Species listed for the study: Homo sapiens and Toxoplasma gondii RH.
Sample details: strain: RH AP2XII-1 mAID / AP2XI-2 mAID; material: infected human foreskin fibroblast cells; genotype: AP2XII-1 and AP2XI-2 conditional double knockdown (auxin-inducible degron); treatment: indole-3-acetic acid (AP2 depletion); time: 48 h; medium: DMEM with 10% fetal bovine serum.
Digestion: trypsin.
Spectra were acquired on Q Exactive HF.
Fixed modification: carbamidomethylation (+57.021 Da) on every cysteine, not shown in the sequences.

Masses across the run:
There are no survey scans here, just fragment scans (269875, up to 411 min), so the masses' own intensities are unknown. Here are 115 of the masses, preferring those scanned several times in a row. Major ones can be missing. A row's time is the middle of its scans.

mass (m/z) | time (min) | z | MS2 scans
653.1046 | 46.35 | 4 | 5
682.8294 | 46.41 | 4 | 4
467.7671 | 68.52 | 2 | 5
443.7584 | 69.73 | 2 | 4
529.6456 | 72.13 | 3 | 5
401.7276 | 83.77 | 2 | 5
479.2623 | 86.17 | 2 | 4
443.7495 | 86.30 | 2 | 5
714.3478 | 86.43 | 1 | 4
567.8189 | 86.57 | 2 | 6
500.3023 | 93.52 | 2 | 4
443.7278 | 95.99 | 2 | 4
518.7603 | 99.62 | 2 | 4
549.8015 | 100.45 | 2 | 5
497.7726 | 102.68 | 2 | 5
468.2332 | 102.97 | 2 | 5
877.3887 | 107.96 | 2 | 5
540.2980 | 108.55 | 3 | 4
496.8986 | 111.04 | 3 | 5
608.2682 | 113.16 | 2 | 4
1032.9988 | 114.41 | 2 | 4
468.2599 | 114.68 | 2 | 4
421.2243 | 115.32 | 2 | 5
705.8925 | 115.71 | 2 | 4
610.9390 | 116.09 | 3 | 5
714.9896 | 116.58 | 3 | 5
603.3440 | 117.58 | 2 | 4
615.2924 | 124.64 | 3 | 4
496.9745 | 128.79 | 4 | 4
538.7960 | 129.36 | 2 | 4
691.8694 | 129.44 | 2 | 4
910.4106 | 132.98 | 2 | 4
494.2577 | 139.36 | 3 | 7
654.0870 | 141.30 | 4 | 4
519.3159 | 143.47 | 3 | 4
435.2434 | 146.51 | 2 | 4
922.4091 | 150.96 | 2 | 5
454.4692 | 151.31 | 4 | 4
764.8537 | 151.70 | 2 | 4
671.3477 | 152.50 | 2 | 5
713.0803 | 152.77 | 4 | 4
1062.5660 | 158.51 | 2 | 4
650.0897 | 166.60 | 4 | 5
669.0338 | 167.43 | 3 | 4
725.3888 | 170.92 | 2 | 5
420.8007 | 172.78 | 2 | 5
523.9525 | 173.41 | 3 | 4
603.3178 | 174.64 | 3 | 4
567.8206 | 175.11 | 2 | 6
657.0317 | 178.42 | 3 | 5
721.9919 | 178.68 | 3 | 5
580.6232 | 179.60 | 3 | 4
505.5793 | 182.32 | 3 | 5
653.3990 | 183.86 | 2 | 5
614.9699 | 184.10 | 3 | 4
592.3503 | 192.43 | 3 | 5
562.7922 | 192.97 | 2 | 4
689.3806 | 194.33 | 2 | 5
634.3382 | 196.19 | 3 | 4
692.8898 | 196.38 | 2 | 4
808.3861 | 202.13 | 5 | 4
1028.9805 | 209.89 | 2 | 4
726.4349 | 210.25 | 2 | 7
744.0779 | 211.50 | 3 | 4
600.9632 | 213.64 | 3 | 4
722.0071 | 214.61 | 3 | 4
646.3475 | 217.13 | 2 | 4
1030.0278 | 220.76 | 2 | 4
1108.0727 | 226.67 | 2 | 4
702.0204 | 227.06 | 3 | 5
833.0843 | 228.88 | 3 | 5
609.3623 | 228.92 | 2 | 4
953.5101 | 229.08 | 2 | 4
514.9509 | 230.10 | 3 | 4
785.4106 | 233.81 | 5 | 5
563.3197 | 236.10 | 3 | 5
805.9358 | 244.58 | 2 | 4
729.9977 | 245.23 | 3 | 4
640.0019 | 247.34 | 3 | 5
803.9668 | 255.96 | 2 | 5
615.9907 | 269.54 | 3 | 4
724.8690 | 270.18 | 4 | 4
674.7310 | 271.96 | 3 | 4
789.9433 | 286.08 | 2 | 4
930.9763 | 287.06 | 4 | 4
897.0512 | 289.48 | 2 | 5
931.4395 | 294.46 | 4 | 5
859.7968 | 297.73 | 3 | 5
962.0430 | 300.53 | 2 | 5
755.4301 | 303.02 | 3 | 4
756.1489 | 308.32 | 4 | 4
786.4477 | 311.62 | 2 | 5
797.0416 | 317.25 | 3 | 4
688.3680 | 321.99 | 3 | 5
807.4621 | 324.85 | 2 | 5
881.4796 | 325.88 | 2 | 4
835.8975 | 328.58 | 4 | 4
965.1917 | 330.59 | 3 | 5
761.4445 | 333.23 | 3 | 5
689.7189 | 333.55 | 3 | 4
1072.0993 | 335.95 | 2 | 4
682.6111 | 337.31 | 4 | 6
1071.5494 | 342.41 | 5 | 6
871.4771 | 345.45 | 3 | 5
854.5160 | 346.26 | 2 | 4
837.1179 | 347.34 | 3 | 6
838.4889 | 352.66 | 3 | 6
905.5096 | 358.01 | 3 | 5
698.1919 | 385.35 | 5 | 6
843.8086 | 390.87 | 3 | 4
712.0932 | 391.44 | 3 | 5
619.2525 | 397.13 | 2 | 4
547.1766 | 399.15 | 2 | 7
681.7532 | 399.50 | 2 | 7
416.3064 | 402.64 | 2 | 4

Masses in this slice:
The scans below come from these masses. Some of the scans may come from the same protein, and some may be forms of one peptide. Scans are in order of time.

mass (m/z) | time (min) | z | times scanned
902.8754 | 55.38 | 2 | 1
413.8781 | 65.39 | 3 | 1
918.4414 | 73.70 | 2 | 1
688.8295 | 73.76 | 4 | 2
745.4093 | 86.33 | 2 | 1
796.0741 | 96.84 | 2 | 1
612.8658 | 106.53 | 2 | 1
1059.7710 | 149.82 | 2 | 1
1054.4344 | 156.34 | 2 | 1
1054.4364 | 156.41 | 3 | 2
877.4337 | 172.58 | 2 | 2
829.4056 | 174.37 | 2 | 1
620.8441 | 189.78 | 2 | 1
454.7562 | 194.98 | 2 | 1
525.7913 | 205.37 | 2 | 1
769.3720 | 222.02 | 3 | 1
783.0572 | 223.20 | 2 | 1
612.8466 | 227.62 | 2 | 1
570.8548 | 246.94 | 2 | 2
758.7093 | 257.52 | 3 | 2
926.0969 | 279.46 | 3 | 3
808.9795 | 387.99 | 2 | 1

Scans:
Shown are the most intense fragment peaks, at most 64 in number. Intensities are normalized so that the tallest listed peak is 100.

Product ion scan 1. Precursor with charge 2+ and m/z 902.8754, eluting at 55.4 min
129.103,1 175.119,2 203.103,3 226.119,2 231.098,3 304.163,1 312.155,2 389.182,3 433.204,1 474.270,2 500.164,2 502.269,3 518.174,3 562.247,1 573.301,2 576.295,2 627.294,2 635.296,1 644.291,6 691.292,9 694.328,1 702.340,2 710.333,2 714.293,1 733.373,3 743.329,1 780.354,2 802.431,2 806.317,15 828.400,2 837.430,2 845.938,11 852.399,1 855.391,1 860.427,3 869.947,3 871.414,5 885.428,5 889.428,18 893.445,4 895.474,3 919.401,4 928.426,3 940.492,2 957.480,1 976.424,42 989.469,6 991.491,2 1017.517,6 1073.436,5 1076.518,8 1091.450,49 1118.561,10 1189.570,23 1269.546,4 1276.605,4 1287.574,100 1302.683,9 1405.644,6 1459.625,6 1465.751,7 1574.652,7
ID: TEDGDPVDGIDEEEER (0.99)
Protein: TAP42 family protein (TGVEG_218250, A0A125YRN1, Toxoplasma gondii)
Ions assigned:
175.119,y1
203.103,a2
231.098,b2
304.163,y2
312.155,internal DPV
433.204,y3
500.164,b5-H2O
518.174,b5
562.247,y4
644.291,y11^2
691.292,y5
714.293,b7
806.317,y6
919.401,y7
976.424,y8
1073.436,y9-H2O
1091.450,y9
1287.574,y11
1459.625,y13
1574.652,y14

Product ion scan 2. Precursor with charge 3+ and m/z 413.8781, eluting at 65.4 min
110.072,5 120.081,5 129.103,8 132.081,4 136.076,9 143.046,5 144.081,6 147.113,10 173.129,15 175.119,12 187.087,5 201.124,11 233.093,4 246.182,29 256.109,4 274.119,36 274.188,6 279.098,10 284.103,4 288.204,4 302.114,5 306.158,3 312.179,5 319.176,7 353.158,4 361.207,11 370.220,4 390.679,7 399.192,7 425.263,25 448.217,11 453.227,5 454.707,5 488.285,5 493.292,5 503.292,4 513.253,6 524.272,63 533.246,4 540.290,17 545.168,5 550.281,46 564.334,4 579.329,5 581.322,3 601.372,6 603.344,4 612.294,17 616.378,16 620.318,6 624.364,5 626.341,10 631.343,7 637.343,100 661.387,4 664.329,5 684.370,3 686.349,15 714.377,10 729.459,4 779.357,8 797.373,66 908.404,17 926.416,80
ID: LSLECPDLHR (0.99)
Protein: TAP42 family protein (TGVEG_218250, A0A125YRN1, Toxoplasma gondii)
Ions assigned:
110.072,Imm-H
173.129,a2
175.119,y1
201.124,b2
312.179,y2
319.176,y5^2
390.679,y6-NH3^2
399.192,y6^2
425.263,y3
454.707,y7-H2O^2
540.290,y4
620.318,y5-NH3
637.343,y5
779.357,y6-H2O
797.373,y6
908.404,y7-H2O
926.416,y7

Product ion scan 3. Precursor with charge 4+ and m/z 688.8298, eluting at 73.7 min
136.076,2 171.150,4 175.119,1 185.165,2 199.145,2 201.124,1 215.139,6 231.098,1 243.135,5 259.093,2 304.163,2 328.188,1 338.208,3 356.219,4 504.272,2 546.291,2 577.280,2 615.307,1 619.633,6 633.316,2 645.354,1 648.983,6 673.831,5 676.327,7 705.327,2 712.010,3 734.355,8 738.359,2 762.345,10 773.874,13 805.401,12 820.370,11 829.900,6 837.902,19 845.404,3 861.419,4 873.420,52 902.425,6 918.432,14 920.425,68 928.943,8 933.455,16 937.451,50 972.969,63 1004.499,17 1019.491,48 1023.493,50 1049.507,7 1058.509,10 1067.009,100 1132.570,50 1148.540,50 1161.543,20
ID: VVEEYSTAQAQAEREEEKELEER (0.99)
Protein: TAP42 family protein (TGVEG_218250, A0A125YRN1, Toxoplasma gondii)
Ions assigned:
136.076,Imm-Y
171.150,a2
175.119,y1
199.145,b2
215.139,internal EL-CO
231.098,internal EE-CO
243.135,internal EL
259.093,internal EE
304.163,y2
328.188,b3
546.291,y4
648.983,y16^3
673.831,y10^2
738.359,y11^2
773.874,y12^2
837.902,y13^2
873.420,y14^2
928.943,y15-NH3^2
937.451,y15^2
972.969,y16^2
1023.493,y17^2
1067.009,y18^2
1148.540,y19^2

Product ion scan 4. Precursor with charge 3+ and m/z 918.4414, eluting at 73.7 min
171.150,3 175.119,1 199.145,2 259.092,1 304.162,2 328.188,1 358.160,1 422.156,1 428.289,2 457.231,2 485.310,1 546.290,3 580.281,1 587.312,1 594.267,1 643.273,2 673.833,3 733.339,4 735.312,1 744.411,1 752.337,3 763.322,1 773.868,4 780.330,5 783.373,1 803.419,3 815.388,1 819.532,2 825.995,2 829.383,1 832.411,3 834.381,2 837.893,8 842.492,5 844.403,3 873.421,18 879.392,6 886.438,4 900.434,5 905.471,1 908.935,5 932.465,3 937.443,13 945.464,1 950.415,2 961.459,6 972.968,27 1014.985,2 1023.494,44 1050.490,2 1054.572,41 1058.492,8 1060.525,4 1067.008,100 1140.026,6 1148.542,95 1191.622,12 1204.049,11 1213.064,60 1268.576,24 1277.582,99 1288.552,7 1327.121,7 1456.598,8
ID: VVEEYSTAQAQAEREEEKELEER isolated at M+1 (0.99)
Protein: TAP42 family protein (TGVEG_218250, A0A125YRN1, Toxoplasma gondii)
Ions assigned:
171.150,a2
175.119,y1
199.145,b2
259.092,internal EE
304.162,y2
328.188,b3
358.160,internal VEE
422.156,internal EEY
457.231,b4
546.290,y4
673.833,y10^2
773.868,y12^2
803.419,y6
829.383,y13-NH3^2
837.893,y13^2
873.421,y14^2
932.465,y7
937.443,y15^2
972.968,y16^2
1014.985,y17-NH3^2
1023.494,y17^2
1058.492,y18-NH3^2
1067.008,y18^2
1140.026,y19-NH3^2
1148.542,y19^2
1204.049,y20-H2O^2
1213.064,y20^2
1268.576,y21-H2O^2
1327.121,y22^2

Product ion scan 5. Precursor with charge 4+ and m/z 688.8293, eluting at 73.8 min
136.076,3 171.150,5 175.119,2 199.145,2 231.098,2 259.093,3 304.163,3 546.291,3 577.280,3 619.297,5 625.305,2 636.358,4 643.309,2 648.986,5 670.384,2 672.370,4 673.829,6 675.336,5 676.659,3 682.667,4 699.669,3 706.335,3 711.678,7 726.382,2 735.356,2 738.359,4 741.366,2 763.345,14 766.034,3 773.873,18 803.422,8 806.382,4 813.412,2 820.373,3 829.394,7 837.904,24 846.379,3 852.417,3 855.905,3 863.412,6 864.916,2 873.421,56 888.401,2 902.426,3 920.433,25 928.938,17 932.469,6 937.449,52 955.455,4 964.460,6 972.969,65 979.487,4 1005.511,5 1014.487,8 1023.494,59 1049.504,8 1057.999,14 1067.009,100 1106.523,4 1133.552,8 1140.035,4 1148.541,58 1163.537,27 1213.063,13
The same precursor as scan 3 and at about the same time. The peaks in common include scan 3's y13^2, y14^2, y15^2, y16^2, y16^3, y17^2, y18^2 and y19^2.
ID: VVEEYSTAQAQAEREEEKELEER (0.99)
Protein: TAP42 family protein (TGVEG_218250, A0A125YRN1, Toxoplasma gondii)
Ions assigned:
136.076,Imm-Y
171.150,a2
175.119,y1
199.145,b2
231.098,internal EE-CO
259.093,internal EE
304.163,y2
546.291,y4
625.305,y15^3
648.986,y16^3
673.829,y10^2
675.336,y5
682.667,y17^3
711.678,y18^3
738.359,y11^2
766.034,y19^3
773.873,y12^2
803.422,y6
829.394,y13-NH3^2
837.904,y13^2
864.916,y14-NH3^2
873.421,y14^2
928.938,y15-NH3^2
932.469,y7
937.449,y15^2
964.460,y16-NH3^2
972.969,y16^2
1014.487,y17-H2O^2
1023.494,y17^2
1057.999,y18-H2O^2
1067.009,y18^2
1140.035,y19-NH3^2
1148.541,y19^2
1213.063,y20^2

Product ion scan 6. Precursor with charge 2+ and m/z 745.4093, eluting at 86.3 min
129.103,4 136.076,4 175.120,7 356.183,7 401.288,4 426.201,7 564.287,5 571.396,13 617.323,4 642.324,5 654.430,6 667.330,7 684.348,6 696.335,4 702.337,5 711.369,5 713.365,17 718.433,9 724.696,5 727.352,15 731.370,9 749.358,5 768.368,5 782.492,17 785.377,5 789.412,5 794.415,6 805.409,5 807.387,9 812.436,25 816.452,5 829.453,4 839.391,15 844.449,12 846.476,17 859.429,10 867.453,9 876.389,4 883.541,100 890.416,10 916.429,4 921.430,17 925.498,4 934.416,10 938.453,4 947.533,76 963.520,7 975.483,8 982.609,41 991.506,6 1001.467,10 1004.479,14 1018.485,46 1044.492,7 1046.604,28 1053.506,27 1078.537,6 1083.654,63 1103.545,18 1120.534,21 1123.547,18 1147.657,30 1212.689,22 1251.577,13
ID: AAAETVTQM[Oxidation]GLILR (0.99)
Protein: TAP42 family protein (TGVEG_218250, A0A125YRN1, Toxoplasma gondii)
Ions assigned:
175.120,y1
401.288,y3
426.201,b5-H2O
571.396,y5
654.430,y6-CH4SO
718.433,y6
782.492,y7-CH4SO
829.453,y7-NH3
883.541,y8-CH4SO
947.533,y8
982.609,y9-CH4SO
1046.604,y9
1083.654,y10-CH4SO
1147.657,y10

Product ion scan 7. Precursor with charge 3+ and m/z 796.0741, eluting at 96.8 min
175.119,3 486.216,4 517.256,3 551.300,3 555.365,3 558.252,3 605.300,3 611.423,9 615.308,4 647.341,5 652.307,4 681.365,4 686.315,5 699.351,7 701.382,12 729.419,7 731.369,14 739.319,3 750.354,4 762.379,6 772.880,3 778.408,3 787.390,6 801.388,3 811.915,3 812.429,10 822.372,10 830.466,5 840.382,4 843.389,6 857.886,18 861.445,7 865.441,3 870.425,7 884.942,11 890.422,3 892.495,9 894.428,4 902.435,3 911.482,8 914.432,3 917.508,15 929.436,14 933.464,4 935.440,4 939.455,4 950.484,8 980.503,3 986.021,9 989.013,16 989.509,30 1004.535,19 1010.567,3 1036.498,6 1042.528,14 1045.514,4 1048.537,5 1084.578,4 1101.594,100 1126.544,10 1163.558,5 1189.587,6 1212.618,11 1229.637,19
ID: DGLEALQDEGKQPSSTSSPLAVR isolated at M+1 (0.90)
Protein: TAP42 family protein (TGVEG_218250, A0A125YRN1, Toxoplasma gondii)
Ions assigned:
175.119,y1
486.216,b5
551.300,y11^2
555.365,y5
729.419,y7
830.466,y8
884.942,y17-H2O^2
917.508,y9
950.484,y18^2
986.021,y19^2
1004.535,y10
1084.578,y11-NH3
1101.594,y11
1212.618,y12-NH3
1229.637,y12

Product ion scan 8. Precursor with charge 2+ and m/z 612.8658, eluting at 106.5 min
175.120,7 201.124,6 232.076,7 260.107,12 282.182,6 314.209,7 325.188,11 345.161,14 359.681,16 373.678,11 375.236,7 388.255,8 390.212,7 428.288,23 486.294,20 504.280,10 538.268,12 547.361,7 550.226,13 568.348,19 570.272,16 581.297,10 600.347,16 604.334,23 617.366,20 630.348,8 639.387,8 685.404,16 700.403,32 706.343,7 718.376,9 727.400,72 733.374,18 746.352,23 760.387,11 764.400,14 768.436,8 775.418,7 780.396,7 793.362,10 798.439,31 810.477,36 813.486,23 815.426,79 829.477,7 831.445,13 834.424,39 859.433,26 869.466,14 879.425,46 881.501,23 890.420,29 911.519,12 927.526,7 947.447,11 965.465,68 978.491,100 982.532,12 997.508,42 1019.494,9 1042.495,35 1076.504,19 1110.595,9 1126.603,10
ID: SLLLAPPSEAVK (0.90)
Protein: Transmembrane protein (TGRH88_037860, A0A7J6K7K7, Toxoplasma gondii)
Ions assigned:
201.124,b2
314.209,b3
630.348,y6
727.400,y7
798.439,y8
911.519,y9

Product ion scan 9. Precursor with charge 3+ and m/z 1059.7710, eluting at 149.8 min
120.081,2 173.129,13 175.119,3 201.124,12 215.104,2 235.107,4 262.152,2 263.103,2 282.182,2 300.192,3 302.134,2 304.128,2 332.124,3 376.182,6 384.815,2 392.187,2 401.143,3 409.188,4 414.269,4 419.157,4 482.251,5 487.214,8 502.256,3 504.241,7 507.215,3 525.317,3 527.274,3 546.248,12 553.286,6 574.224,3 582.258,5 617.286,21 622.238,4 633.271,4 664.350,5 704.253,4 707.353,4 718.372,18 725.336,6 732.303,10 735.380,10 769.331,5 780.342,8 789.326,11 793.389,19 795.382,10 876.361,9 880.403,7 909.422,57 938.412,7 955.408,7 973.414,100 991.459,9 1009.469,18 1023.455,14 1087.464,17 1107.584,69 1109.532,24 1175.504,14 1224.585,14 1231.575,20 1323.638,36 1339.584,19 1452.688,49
ID: SLVDSFSNAFEEEDGDSSSSNPSGDAHM[Oxidation]SR (0.90)
Protein: a variant or close relative of TAP42 family protein (TGVEG_218250, A0A125YRN1, Toxoplasma gondii)
Ions assigned:
120.081,Imm-F
173.129,a2
175.119,y1
201.124,b2
262.152,y2
282.182,b3-H2O
300.192,b3
302.134,internal VDS
409.188,y3
482.251,y4-CH4SO
487.214,y9^2
502.256,b5
546.248,y4
553.286,y5-CH4SO
617.286,y5
725.336,y7-CH4SO
732.303,y6
789.326,y7
876.361,y8
909.422,y9-CH4SO
955.408,y9-H2O
973.414,y9
1087.464,y10

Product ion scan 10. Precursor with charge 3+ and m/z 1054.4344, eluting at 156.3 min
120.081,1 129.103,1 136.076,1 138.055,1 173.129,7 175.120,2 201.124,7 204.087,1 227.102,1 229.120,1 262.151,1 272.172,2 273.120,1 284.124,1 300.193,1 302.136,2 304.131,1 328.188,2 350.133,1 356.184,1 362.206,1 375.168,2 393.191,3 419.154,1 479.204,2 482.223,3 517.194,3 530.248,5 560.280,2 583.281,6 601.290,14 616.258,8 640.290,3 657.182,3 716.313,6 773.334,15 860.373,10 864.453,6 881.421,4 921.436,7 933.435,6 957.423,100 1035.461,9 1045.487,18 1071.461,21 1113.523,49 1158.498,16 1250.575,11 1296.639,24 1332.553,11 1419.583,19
Against scan 9, the neutral mass is about 16.01 Da lighter. Shared peaks include scan 9's b2, b3, y1 and y2. Moved by the same mass, divided by the ion's charge: scan 9's y4 to 530.248, y5 to 601.290, y7 to 773.334, y9 to 957.423, y9^2 to 479.204.
ID: SLVDSFSNAFEEEDGDSSSSNPSGDAHMSR (0.99)
Protein: a variant or close relative of TAP42 family protein (TGVEG_218250, A0A125YRN1, Toxoplasma gondii)
Ions assigned:
120.081,Imm-F
173.129,a2
175.120,y1
201.124,b2
262.151,y2
273.120,internal SNA
284.124,internal VDS-H2O
300.193,b3
302.136,internal VDS
328.188,internal LVD
350.133,internal DSF
393.191,y3
479.204,y9^2
530.248,y4
583.281,y5-H2O
601.290,y5
716.313,y6
773.334,y7
860.373,y8
921.436,b9
957.423,y9
1071.461,y10
1158.498,y11
1332.553,y13
1419.583,y14

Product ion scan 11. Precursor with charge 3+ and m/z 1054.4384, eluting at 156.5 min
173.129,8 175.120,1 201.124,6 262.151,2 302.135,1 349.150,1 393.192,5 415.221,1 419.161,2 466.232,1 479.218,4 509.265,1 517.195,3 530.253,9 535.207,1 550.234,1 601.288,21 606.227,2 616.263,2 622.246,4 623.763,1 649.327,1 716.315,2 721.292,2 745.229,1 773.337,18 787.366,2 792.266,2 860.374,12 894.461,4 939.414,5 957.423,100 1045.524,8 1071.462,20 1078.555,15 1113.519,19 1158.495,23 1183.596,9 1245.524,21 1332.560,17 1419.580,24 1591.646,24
Same precursor as scan 10 and at about the same time. The peaks in common include scan 10's y6, y7, y8, y9, y10, y11, y13 and y14.
ID: SLVDSFSNAFEEEDGDSSSSNPSGDAHMSR (0.99)
Protein: a variant or close relative of TAP42 family protein (TGVEG_218250, A0A125YRN1, Toxoplasma gondii)
Ions assigned:
173.129,a2
175.120,y1
201.124,b2
262.151,y2
302.135,internal VDS
349.150,internal FSN
393.192,y3
415.221,b4
479.218,y9^2
530.253,y4
535.207,internal FEEE
601.288,y5
649.327,b6
716.315,y6
773.337,y7
860.374,y8
939.414,y9-H2O
957.423,y9
1071.462,y10
1158.495,y11
1245.524,y12
1332.560,y13
1419.580,y14
1591.646,y16

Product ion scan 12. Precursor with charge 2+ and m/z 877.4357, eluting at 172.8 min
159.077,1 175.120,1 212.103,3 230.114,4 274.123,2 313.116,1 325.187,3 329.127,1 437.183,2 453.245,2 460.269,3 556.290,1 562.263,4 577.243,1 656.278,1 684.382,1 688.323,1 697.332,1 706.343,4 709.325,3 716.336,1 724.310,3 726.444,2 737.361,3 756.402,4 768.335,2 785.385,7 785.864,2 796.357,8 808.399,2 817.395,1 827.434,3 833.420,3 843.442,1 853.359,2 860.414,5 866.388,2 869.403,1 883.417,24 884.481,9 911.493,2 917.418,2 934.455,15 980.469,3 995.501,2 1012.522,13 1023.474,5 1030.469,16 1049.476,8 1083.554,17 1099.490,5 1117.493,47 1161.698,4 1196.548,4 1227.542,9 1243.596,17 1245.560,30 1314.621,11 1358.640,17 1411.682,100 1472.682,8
ID: SAALPACAQGASLFFSR (0.90)
Protein: Transmembrane protein (TGRH88_037860, A0A7J6K7K7, Toxoplasma gondii)
Ions assigned:
159.077,b2
175.120,y1
212.103,b3-H2O
230.114,b3
325.187,b4-H2O
329.127,internal PAC
556.290,y4
697.332,y13-H2O^2
706.343,y13^2
756.402,y6
827.434,y7
980.469,b11-H2O
995.501,y9-NH3
1012.522,y9
1083.554,y10
1243.596,y11
1314.621,y12
1411.682,y13
Probable co-eluting peptide: ALPNLQSFSSFGSGEGR [z=2] - y6 562.263, y7 709.325, y8 796.357, y11 1117.493, y13 1358.640, y14 1472.682

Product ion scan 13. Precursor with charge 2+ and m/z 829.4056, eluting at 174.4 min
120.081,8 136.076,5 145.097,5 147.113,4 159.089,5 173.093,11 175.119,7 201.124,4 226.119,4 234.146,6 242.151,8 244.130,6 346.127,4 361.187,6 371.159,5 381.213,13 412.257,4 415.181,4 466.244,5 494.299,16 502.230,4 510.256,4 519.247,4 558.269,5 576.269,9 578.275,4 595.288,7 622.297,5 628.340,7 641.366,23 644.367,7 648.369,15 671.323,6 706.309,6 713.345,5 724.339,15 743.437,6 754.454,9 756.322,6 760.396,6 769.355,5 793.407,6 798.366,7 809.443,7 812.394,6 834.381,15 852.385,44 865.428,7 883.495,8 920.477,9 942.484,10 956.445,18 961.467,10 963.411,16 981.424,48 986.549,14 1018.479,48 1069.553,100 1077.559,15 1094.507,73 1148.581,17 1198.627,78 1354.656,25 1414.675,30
ID: TAASEEGEELFLFSK (0.99)
Protein: Transmembrane protein (TGRH88_037860, A0A7J6K7K7, Toxoplasma gondii)
Ions assigned:
120.081,Imm-F
145.097,a2
147.113,y1
173.093,b2
226.119,b3-H2O
234.146,y2
244.130,b3
346.127,internal SEE
381.213,y3
494.299,y4
519.247,internal EELF
641.366,y5
754.454,y6
883.495,y7
1069.553,y9
1414.675,y12
Probable co-eluting peptide: LQQLFNHTM[Oxidation]FILEQEEYQR [z=3] - y1 175.119, b2 242.151, y3 466.244, y4 595.288, y6 852.385, y7 981.424

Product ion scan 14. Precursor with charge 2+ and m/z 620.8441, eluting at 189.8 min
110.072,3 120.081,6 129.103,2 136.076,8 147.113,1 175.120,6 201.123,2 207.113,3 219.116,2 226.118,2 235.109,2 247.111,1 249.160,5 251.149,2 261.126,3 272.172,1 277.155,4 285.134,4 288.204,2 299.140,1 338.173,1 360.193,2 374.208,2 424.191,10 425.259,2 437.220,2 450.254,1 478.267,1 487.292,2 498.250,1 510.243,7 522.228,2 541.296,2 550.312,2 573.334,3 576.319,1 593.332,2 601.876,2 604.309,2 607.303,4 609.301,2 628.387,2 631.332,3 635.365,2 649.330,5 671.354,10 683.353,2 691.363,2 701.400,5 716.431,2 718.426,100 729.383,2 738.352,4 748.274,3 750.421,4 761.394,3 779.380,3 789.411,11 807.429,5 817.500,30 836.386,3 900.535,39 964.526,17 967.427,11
ID: YLM[Oxidation]VPYLLGR (0.90)
Protein: TAP42 family protein (TGVEG_218250, A0A125YRN1, Toxoplasma gondii)
Ions assigned:
136.076,Imm-Y
175.120,y1
219.116,internal M[Oxidation]V-CO
247.111,internal M[Oxidation]V
249.160,a2
261.126,internal LM[Oxidation]
277.155,b2
360.193,b3-CH4SO
374.208,internal PYL
424.191,b3
487.292,internal PYLL
701.400,y6-NH3
718.426,y6
817.500,y7
900.535,y8-CH4SO
964.526,y8

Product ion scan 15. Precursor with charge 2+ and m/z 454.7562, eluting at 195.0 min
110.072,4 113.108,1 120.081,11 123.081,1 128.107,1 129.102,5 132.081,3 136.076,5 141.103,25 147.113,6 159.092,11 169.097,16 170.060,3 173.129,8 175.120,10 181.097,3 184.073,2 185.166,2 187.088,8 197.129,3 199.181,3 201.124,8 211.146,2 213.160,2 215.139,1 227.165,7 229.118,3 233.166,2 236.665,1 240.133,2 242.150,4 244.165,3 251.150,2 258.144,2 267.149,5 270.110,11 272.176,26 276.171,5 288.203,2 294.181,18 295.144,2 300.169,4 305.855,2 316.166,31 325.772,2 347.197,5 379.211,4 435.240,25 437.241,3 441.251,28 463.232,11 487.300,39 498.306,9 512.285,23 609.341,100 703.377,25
ID: LWPAFFK (0.99)
Protein: Transmembrane protein (TGRH88_037860, A0A7J6K7K7, Toxoplasma gondii)
Ions assigned:
120.081,Imm-F
129.102,y1-H2O
141.103,internal PA-CO
147.113,y1
159.092,Imm-W
169.097,internal PA
267.149,internal FF-CO
272.176,a2
276.171,y2-H2O
294.181,y2
295.144,internal FF
300.169,b2
316.166,internal PAF
379.211,b3-H2O
441.251,y3
463.232,internal PAFF
512.285,y4
609.341,y5

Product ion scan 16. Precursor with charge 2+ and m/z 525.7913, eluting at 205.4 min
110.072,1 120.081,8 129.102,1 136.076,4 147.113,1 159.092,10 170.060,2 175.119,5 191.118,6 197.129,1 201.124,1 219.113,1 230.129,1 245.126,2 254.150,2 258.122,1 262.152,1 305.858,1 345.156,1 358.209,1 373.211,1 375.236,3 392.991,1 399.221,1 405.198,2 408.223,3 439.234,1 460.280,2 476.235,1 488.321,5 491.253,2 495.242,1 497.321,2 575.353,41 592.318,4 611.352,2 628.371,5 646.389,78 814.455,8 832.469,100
ID: AFWASLLSR (0.99)
Protein: TAP42 family protein (TGVEG_218250, A0A125YRN1, Toxoplasma gondii)
Ions assigned:
120.081,Imm-F
159.092,Imm-W
175.119,y1
191.118,a2
201.124,internal SL
219.113,b2
230.129,internal WA-CO
245.126,y2-NH3
258.122,internal WA
262.152,y2
345.156,internal WAS
358.209,y3-NH3
375.236,y3
405.198,b3
408.223,y7-NH3^2
476.235,b4
488.321,y4
575.353,y5
646.389,y6
814.455,y7-H2O
832.469,y7

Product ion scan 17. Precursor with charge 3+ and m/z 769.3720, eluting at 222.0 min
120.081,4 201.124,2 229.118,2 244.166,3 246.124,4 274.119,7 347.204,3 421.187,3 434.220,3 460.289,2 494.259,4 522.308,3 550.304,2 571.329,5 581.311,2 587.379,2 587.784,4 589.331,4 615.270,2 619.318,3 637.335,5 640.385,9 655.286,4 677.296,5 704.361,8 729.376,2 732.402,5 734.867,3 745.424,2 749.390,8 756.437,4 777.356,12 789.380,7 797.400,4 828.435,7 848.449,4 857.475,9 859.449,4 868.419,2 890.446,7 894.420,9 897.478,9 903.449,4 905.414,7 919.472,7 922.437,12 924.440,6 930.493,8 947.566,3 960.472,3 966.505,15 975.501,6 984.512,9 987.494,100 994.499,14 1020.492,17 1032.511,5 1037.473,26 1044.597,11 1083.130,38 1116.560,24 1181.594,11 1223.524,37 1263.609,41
ID: AVEHLSLFSVGEDW[Dioxidation]DEIATR (0.90)
Protein: TAP42 family protein (TGVEG_218250, A0A125YRN1, Toxoplasma gondii)
Ions assigned:
120.081,Imm-F
347.204,y3
460.289,y4
522.308,a5
550.304,b5
571.329,y5-H2O
589.331,y5
619.318,b6-H2O
637.335,b6
704.361,y6
732.402,b7-H2O
897.478,b8
905.414,y7-NH3
922.437,y7
966.505,b9-H2O
984.512,b9
1037.473,y8
1223.524,y10

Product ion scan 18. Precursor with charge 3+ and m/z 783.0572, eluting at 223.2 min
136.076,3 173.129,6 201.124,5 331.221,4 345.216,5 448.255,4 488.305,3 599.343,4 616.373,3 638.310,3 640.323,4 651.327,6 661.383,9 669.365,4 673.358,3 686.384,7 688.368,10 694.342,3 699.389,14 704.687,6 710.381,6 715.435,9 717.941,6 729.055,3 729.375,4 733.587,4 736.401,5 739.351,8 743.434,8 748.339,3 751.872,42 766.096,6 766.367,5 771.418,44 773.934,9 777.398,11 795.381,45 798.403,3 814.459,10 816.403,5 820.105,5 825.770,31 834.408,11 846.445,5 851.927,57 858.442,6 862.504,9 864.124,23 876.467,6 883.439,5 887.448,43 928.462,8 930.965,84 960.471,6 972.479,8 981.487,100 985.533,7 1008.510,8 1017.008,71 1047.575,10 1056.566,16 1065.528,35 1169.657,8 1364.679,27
ID: GASPATSALSPELSAAMDELDRR isolated at M+2 (0.90)
Protein: Transmembrane protein (TGRH88_037860, A0A7J6K7K7, Toxoplasma gondii)
Ions assigned:
173.129,internal LS-CO
201.124,internal LS
331.221,y2
688.368,y5
694.342,y12-H2O^2
751.872,y13^2
795.381,y14^2
851.927,y15^2
887.448,y16^2
930.965,y17^2
972.479,y18-H2O^2
981.487,y18^2
1017.008,y19^2
1065.528,y20^2

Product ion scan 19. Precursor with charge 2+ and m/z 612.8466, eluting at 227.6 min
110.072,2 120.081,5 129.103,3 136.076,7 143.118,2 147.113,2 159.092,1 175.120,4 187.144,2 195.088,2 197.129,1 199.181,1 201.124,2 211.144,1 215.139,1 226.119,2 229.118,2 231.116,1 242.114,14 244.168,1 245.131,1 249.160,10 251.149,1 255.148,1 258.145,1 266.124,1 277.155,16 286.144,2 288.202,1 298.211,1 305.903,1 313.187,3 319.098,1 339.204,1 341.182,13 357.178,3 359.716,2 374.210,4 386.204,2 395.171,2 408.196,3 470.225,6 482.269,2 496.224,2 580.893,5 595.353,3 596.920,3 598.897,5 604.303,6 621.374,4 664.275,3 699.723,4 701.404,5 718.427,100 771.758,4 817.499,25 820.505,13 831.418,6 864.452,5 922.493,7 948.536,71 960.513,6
Compared with scan 14, the neutral mass is about 16.00 Da lighter. Shared peaks include scan 14's b2, y1, y6 and y7. Shifted by that mass: scan 14's b3 to 408.196, y8 to 948.536.
ID: YLMVPYLLGR (0.99)
Protein: TAP42 family protein (TGVEG_218250, A0A125YRN1, Toxoplasma gondii)
Ions assigned:
136.076,Imm-Y
175.120,y1
197.129,internal VP
231.116,internal MV
245.131,internal LM
249.160,a2
277.155,b2
359.716,y6^2
374.210,internal PYL
408.196,b3
621.374,y5
701.404,y6-NH3
718.427,y6
817.499,y7
948.536,y8

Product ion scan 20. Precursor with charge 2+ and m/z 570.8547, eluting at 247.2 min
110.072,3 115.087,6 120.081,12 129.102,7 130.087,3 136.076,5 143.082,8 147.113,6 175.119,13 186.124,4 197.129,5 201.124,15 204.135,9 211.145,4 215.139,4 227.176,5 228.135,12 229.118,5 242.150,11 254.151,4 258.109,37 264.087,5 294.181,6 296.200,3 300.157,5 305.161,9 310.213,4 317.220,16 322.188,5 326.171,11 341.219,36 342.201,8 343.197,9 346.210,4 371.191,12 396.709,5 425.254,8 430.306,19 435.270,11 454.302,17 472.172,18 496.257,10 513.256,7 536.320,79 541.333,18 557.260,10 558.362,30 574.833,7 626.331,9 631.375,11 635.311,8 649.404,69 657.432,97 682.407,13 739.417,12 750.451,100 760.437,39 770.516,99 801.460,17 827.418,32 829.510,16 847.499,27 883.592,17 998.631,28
ID: AADLLVQLLGK (0.99)
Protein: TAP42 family protein (TGVEG_218250, A0A125YRN1, Toxoplasma gondii)
Ions assigned:
115.087,a2
129.102,y1-H2O
130.087,y1-NH3
143.082,b2
147.113,y1
186.124,y2-H2O
204.135,y2
258.109,b3
300.157,internal ADL
317.220,y3
341.219,internal LVQ
342.201,internal DLL
343.197,a4
371.191,b4
430.306,y4
454.302,internal LLVQ
541.333,y5-NH3
558.362,y5
657.432,y6
770.516,y7
883.592,y8
998.631,y9

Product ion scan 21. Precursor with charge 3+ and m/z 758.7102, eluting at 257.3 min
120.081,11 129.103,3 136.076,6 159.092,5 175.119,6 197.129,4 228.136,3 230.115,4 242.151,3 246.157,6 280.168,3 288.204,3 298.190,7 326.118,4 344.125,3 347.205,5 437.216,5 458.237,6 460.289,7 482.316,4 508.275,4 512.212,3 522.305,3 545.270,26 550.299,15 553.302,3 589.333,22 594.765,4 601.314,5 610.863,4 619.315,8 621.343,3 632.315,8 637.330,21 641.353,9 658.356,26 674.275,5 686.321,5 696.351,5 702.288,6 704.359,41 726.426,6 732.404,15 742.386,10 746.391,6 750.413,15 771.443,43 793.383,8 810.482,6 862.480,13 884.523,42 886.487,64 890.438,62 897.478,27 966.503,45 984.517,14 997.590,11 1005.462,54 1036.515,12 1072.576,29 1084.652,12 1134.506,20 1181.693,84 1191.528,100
Relative to scan 17, the neutral mass is about 31.99 Da lighter. Recurring here: that scan's b5, b6, b8, b9, y3, y4, y5 and y6. Shifted by that mass: scan 17's y7 to 890.438, y10 to 1191.528.
ID: AVEHLSLFSVGEDWDEIATR (0.99)
Protein: TAP42 family protein (TGVEG_218250, A0A125YRN1, Toxoplasma gondii)
Ions assigned:
120.081,Imm-F
159.092,Imm-W
175.119,y1
347.205,y3
437.216,b4
460.289,y4
522.305,a5
550.299,b5
589.333,y5
619.315,b6-H2O
637.330,b6
704.359,y6
732.404,b7-H2O
750.413,b7
890.438,y7
897.478,b8
966.503,b9-H2O
984.517,b9
1005.462,y8
1134.506,y9
1191.528,y10
Probable co-eluting peptide: DAFPSLLLLSPDAR [z=2] - y2 246.157, y4 458.237, y5 545.270, y6 658.356, y8 884.523, y11 1181.693

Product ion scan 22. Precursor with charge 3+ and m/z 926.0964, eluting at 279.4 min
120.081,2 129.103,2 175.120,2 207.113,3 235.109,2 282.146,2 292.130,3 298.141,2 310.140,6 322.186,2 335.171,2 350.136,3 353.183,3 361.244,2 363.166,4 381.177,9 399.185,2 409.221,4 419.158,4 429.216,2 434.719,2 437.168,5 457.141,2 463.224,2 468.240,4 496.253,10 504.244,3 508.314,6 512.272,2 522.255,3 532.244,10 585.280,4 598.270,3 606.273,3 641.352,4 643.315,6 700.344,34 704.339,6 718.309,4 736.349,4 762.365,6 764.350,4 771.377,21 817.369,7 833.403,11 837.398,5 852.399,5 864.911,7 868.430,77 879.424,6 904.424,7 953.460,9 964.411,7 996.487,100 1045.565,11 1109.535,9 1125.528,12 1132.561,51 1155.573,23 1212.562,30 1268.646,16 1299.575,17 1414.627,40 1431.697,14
ID: SFDSIVDALQQSADSSEAGPAGFSSFR (0.99)
Protein: TAP42 family protein (TGVEG_218250, A0A125YRN1, Toxoplasma gondii)
Ions assigned:
120.081,Imm-F
175.120,y1
207.113,a2
235.109,b2
292.130,internal GFS
322.186,y2
350.136,b3
363.166,internal AGFS
409.221,y3
419.158,b4-H2O
434.719,y8^2
437.168,b4
463.224,y9^2
496.253,y4
532.244,b5-H2O
598.270,y12-NH3^2
643.315,y5
700.344,y6
736.349,a7
764.350,b7
771.377,y7
817.369,b8-H2O
868.430,y8
996.487,y10
1125.528,y11
1212.562,y12
1299.575,y13
1414.627,y14

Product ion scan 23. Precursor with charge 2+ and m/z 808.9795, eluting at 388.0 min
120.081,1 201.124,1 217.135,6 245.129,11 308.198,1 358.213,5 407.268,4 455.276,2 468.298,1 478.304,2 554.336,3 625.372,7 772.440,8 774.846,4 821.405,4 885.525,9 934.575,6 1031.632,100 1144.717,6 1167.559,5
ID: VEPFLPPLVFAFLK (0.90)
Protein: Transmembrane protein (TGRH88_037860, A0A7J6K7K7, Toxoplasma gondii)
Ions assigned:
120.081,Imm-F
201.124,a2
217.135,internal PF-CO
245.129,internal PF
308.198,internal LPP
358.213,internal PFL
407.268,y3
478.304,y4
554.336,internal PPLVF
625.372,y5
934.575,y8
1031.632,y9
1144.717,y10

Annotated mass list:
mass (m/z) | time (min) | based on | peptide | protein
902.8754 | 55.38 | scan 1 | TEDGDPVDGIDEEEER | TAP42 family protein (A0A125YRN1)
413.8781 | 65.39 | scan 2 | LSLECPDLHR | TAP42 family protein (A0A125YRN1)
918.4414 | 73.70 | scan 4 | VVEEYSTAQAQAEREEEKELEER isolated at M+1 | TAP42 family protein (A0A125YRN1)
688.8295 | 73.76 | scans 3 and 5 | VVEEYSTAQAQAEREEEKELEER | TAP42 family protein (A0A125YRN1)
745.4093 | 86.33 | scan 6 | AAAETVTQM[Oxidation]GLILR | TAP42 family protein (A0A125YRN1)
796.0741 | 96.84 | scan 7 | DGLEALQDEGKQPSSTSSPLAVR isolated at M+1 | TAP42 family protein (A0A125YRN1)
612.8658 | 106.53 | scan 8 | SLLLAPPSEAVK | Transmembrane protein (A0A7J6K7K7)
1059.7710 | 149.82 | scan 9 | SLVDSFSNAFEEEDGDSSSSNPSGDAHM[Oxidation]SR | a variant or close relative of TAP42 family protein (A0A125YRN1)
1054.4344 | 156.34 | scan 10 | SLVDSFSNAFEEEDGDSSSSNPSGDAHMSR | a variant or close relative of TAP42 family protein (A0A125YRN1)
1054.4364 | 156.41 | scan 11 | SLVDSFSNAFEEEDGDSSSSNPSGDAHMSR | a variant or close relative of TAP42 family protein (A0A125YRN1)
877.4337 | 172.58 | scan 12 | SAALPACAQGASLFFSR | Transmembrane protein (A0A7J6K7K7)
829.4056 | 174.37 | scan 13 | TAASEEGEELFLFSK | Transmembrane protein (A0A7J6K7K7)
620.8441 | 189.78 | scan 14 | YLM[Oxidation]VPYLLGR | TAP42 family protein (A0A125YRN1)
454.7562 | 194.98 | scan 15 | LWPAFFK | Transmembrane protein (A0A7J6K7K7)
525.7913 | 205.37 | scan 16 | AFWASLLSR | TAP42 family protein (A0A125YRN1)
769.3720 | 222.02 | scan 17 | AVEHLSLFSVGEDW[Dioxidation]DEIATR | TAP42 family protein (A0A125YRN1)
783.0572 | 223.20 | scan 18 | GASPATSALSPELSAAMDELDRR isolated at M+2 | Transmembrane protein (A0A7J6K7K7)
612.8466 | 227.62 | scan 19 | YLMVPYLLGR | TAP42 family protein (A0A125YRN1)
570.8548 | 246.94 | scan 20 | AADLLVQLLGK | TAP42 family protein (A0A125YRN1)
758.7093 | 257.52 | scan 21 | AVEHLSLFSVGEDWDEIATR | TAP42 family protein (A0A125YRN1)
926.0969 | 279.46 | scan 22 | SFDSIVDALQQSADSSEAGPAGFSSFR | TAP42 family protein (A0A125YRN1)
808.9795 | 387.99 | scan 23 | VEPFLPPLVFAFLK | Transmembrane protein (A0A7J6K7K7)

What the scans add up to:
- Scans 1, 2, 3, 4, 5, 6, 7, 9, 10, 11, 14, 16, 17, 19, 20, 21 and 22: 11 peptides of TAP42 family protein (TGVEG_218250, A0A125YRN1, Toxoplasma gondii) or of its close relatives.
- Scans 8, 12, 13, 15, 18 and 23: 6 peptides of Transmembrane protein (TGRH88_037860, A0A7J6K7K7, Toxoplasma gondii). These scans cover residues 37-53, 58-64, 120-131, 590-604, 693-706 and 883-905 of its 948 residues.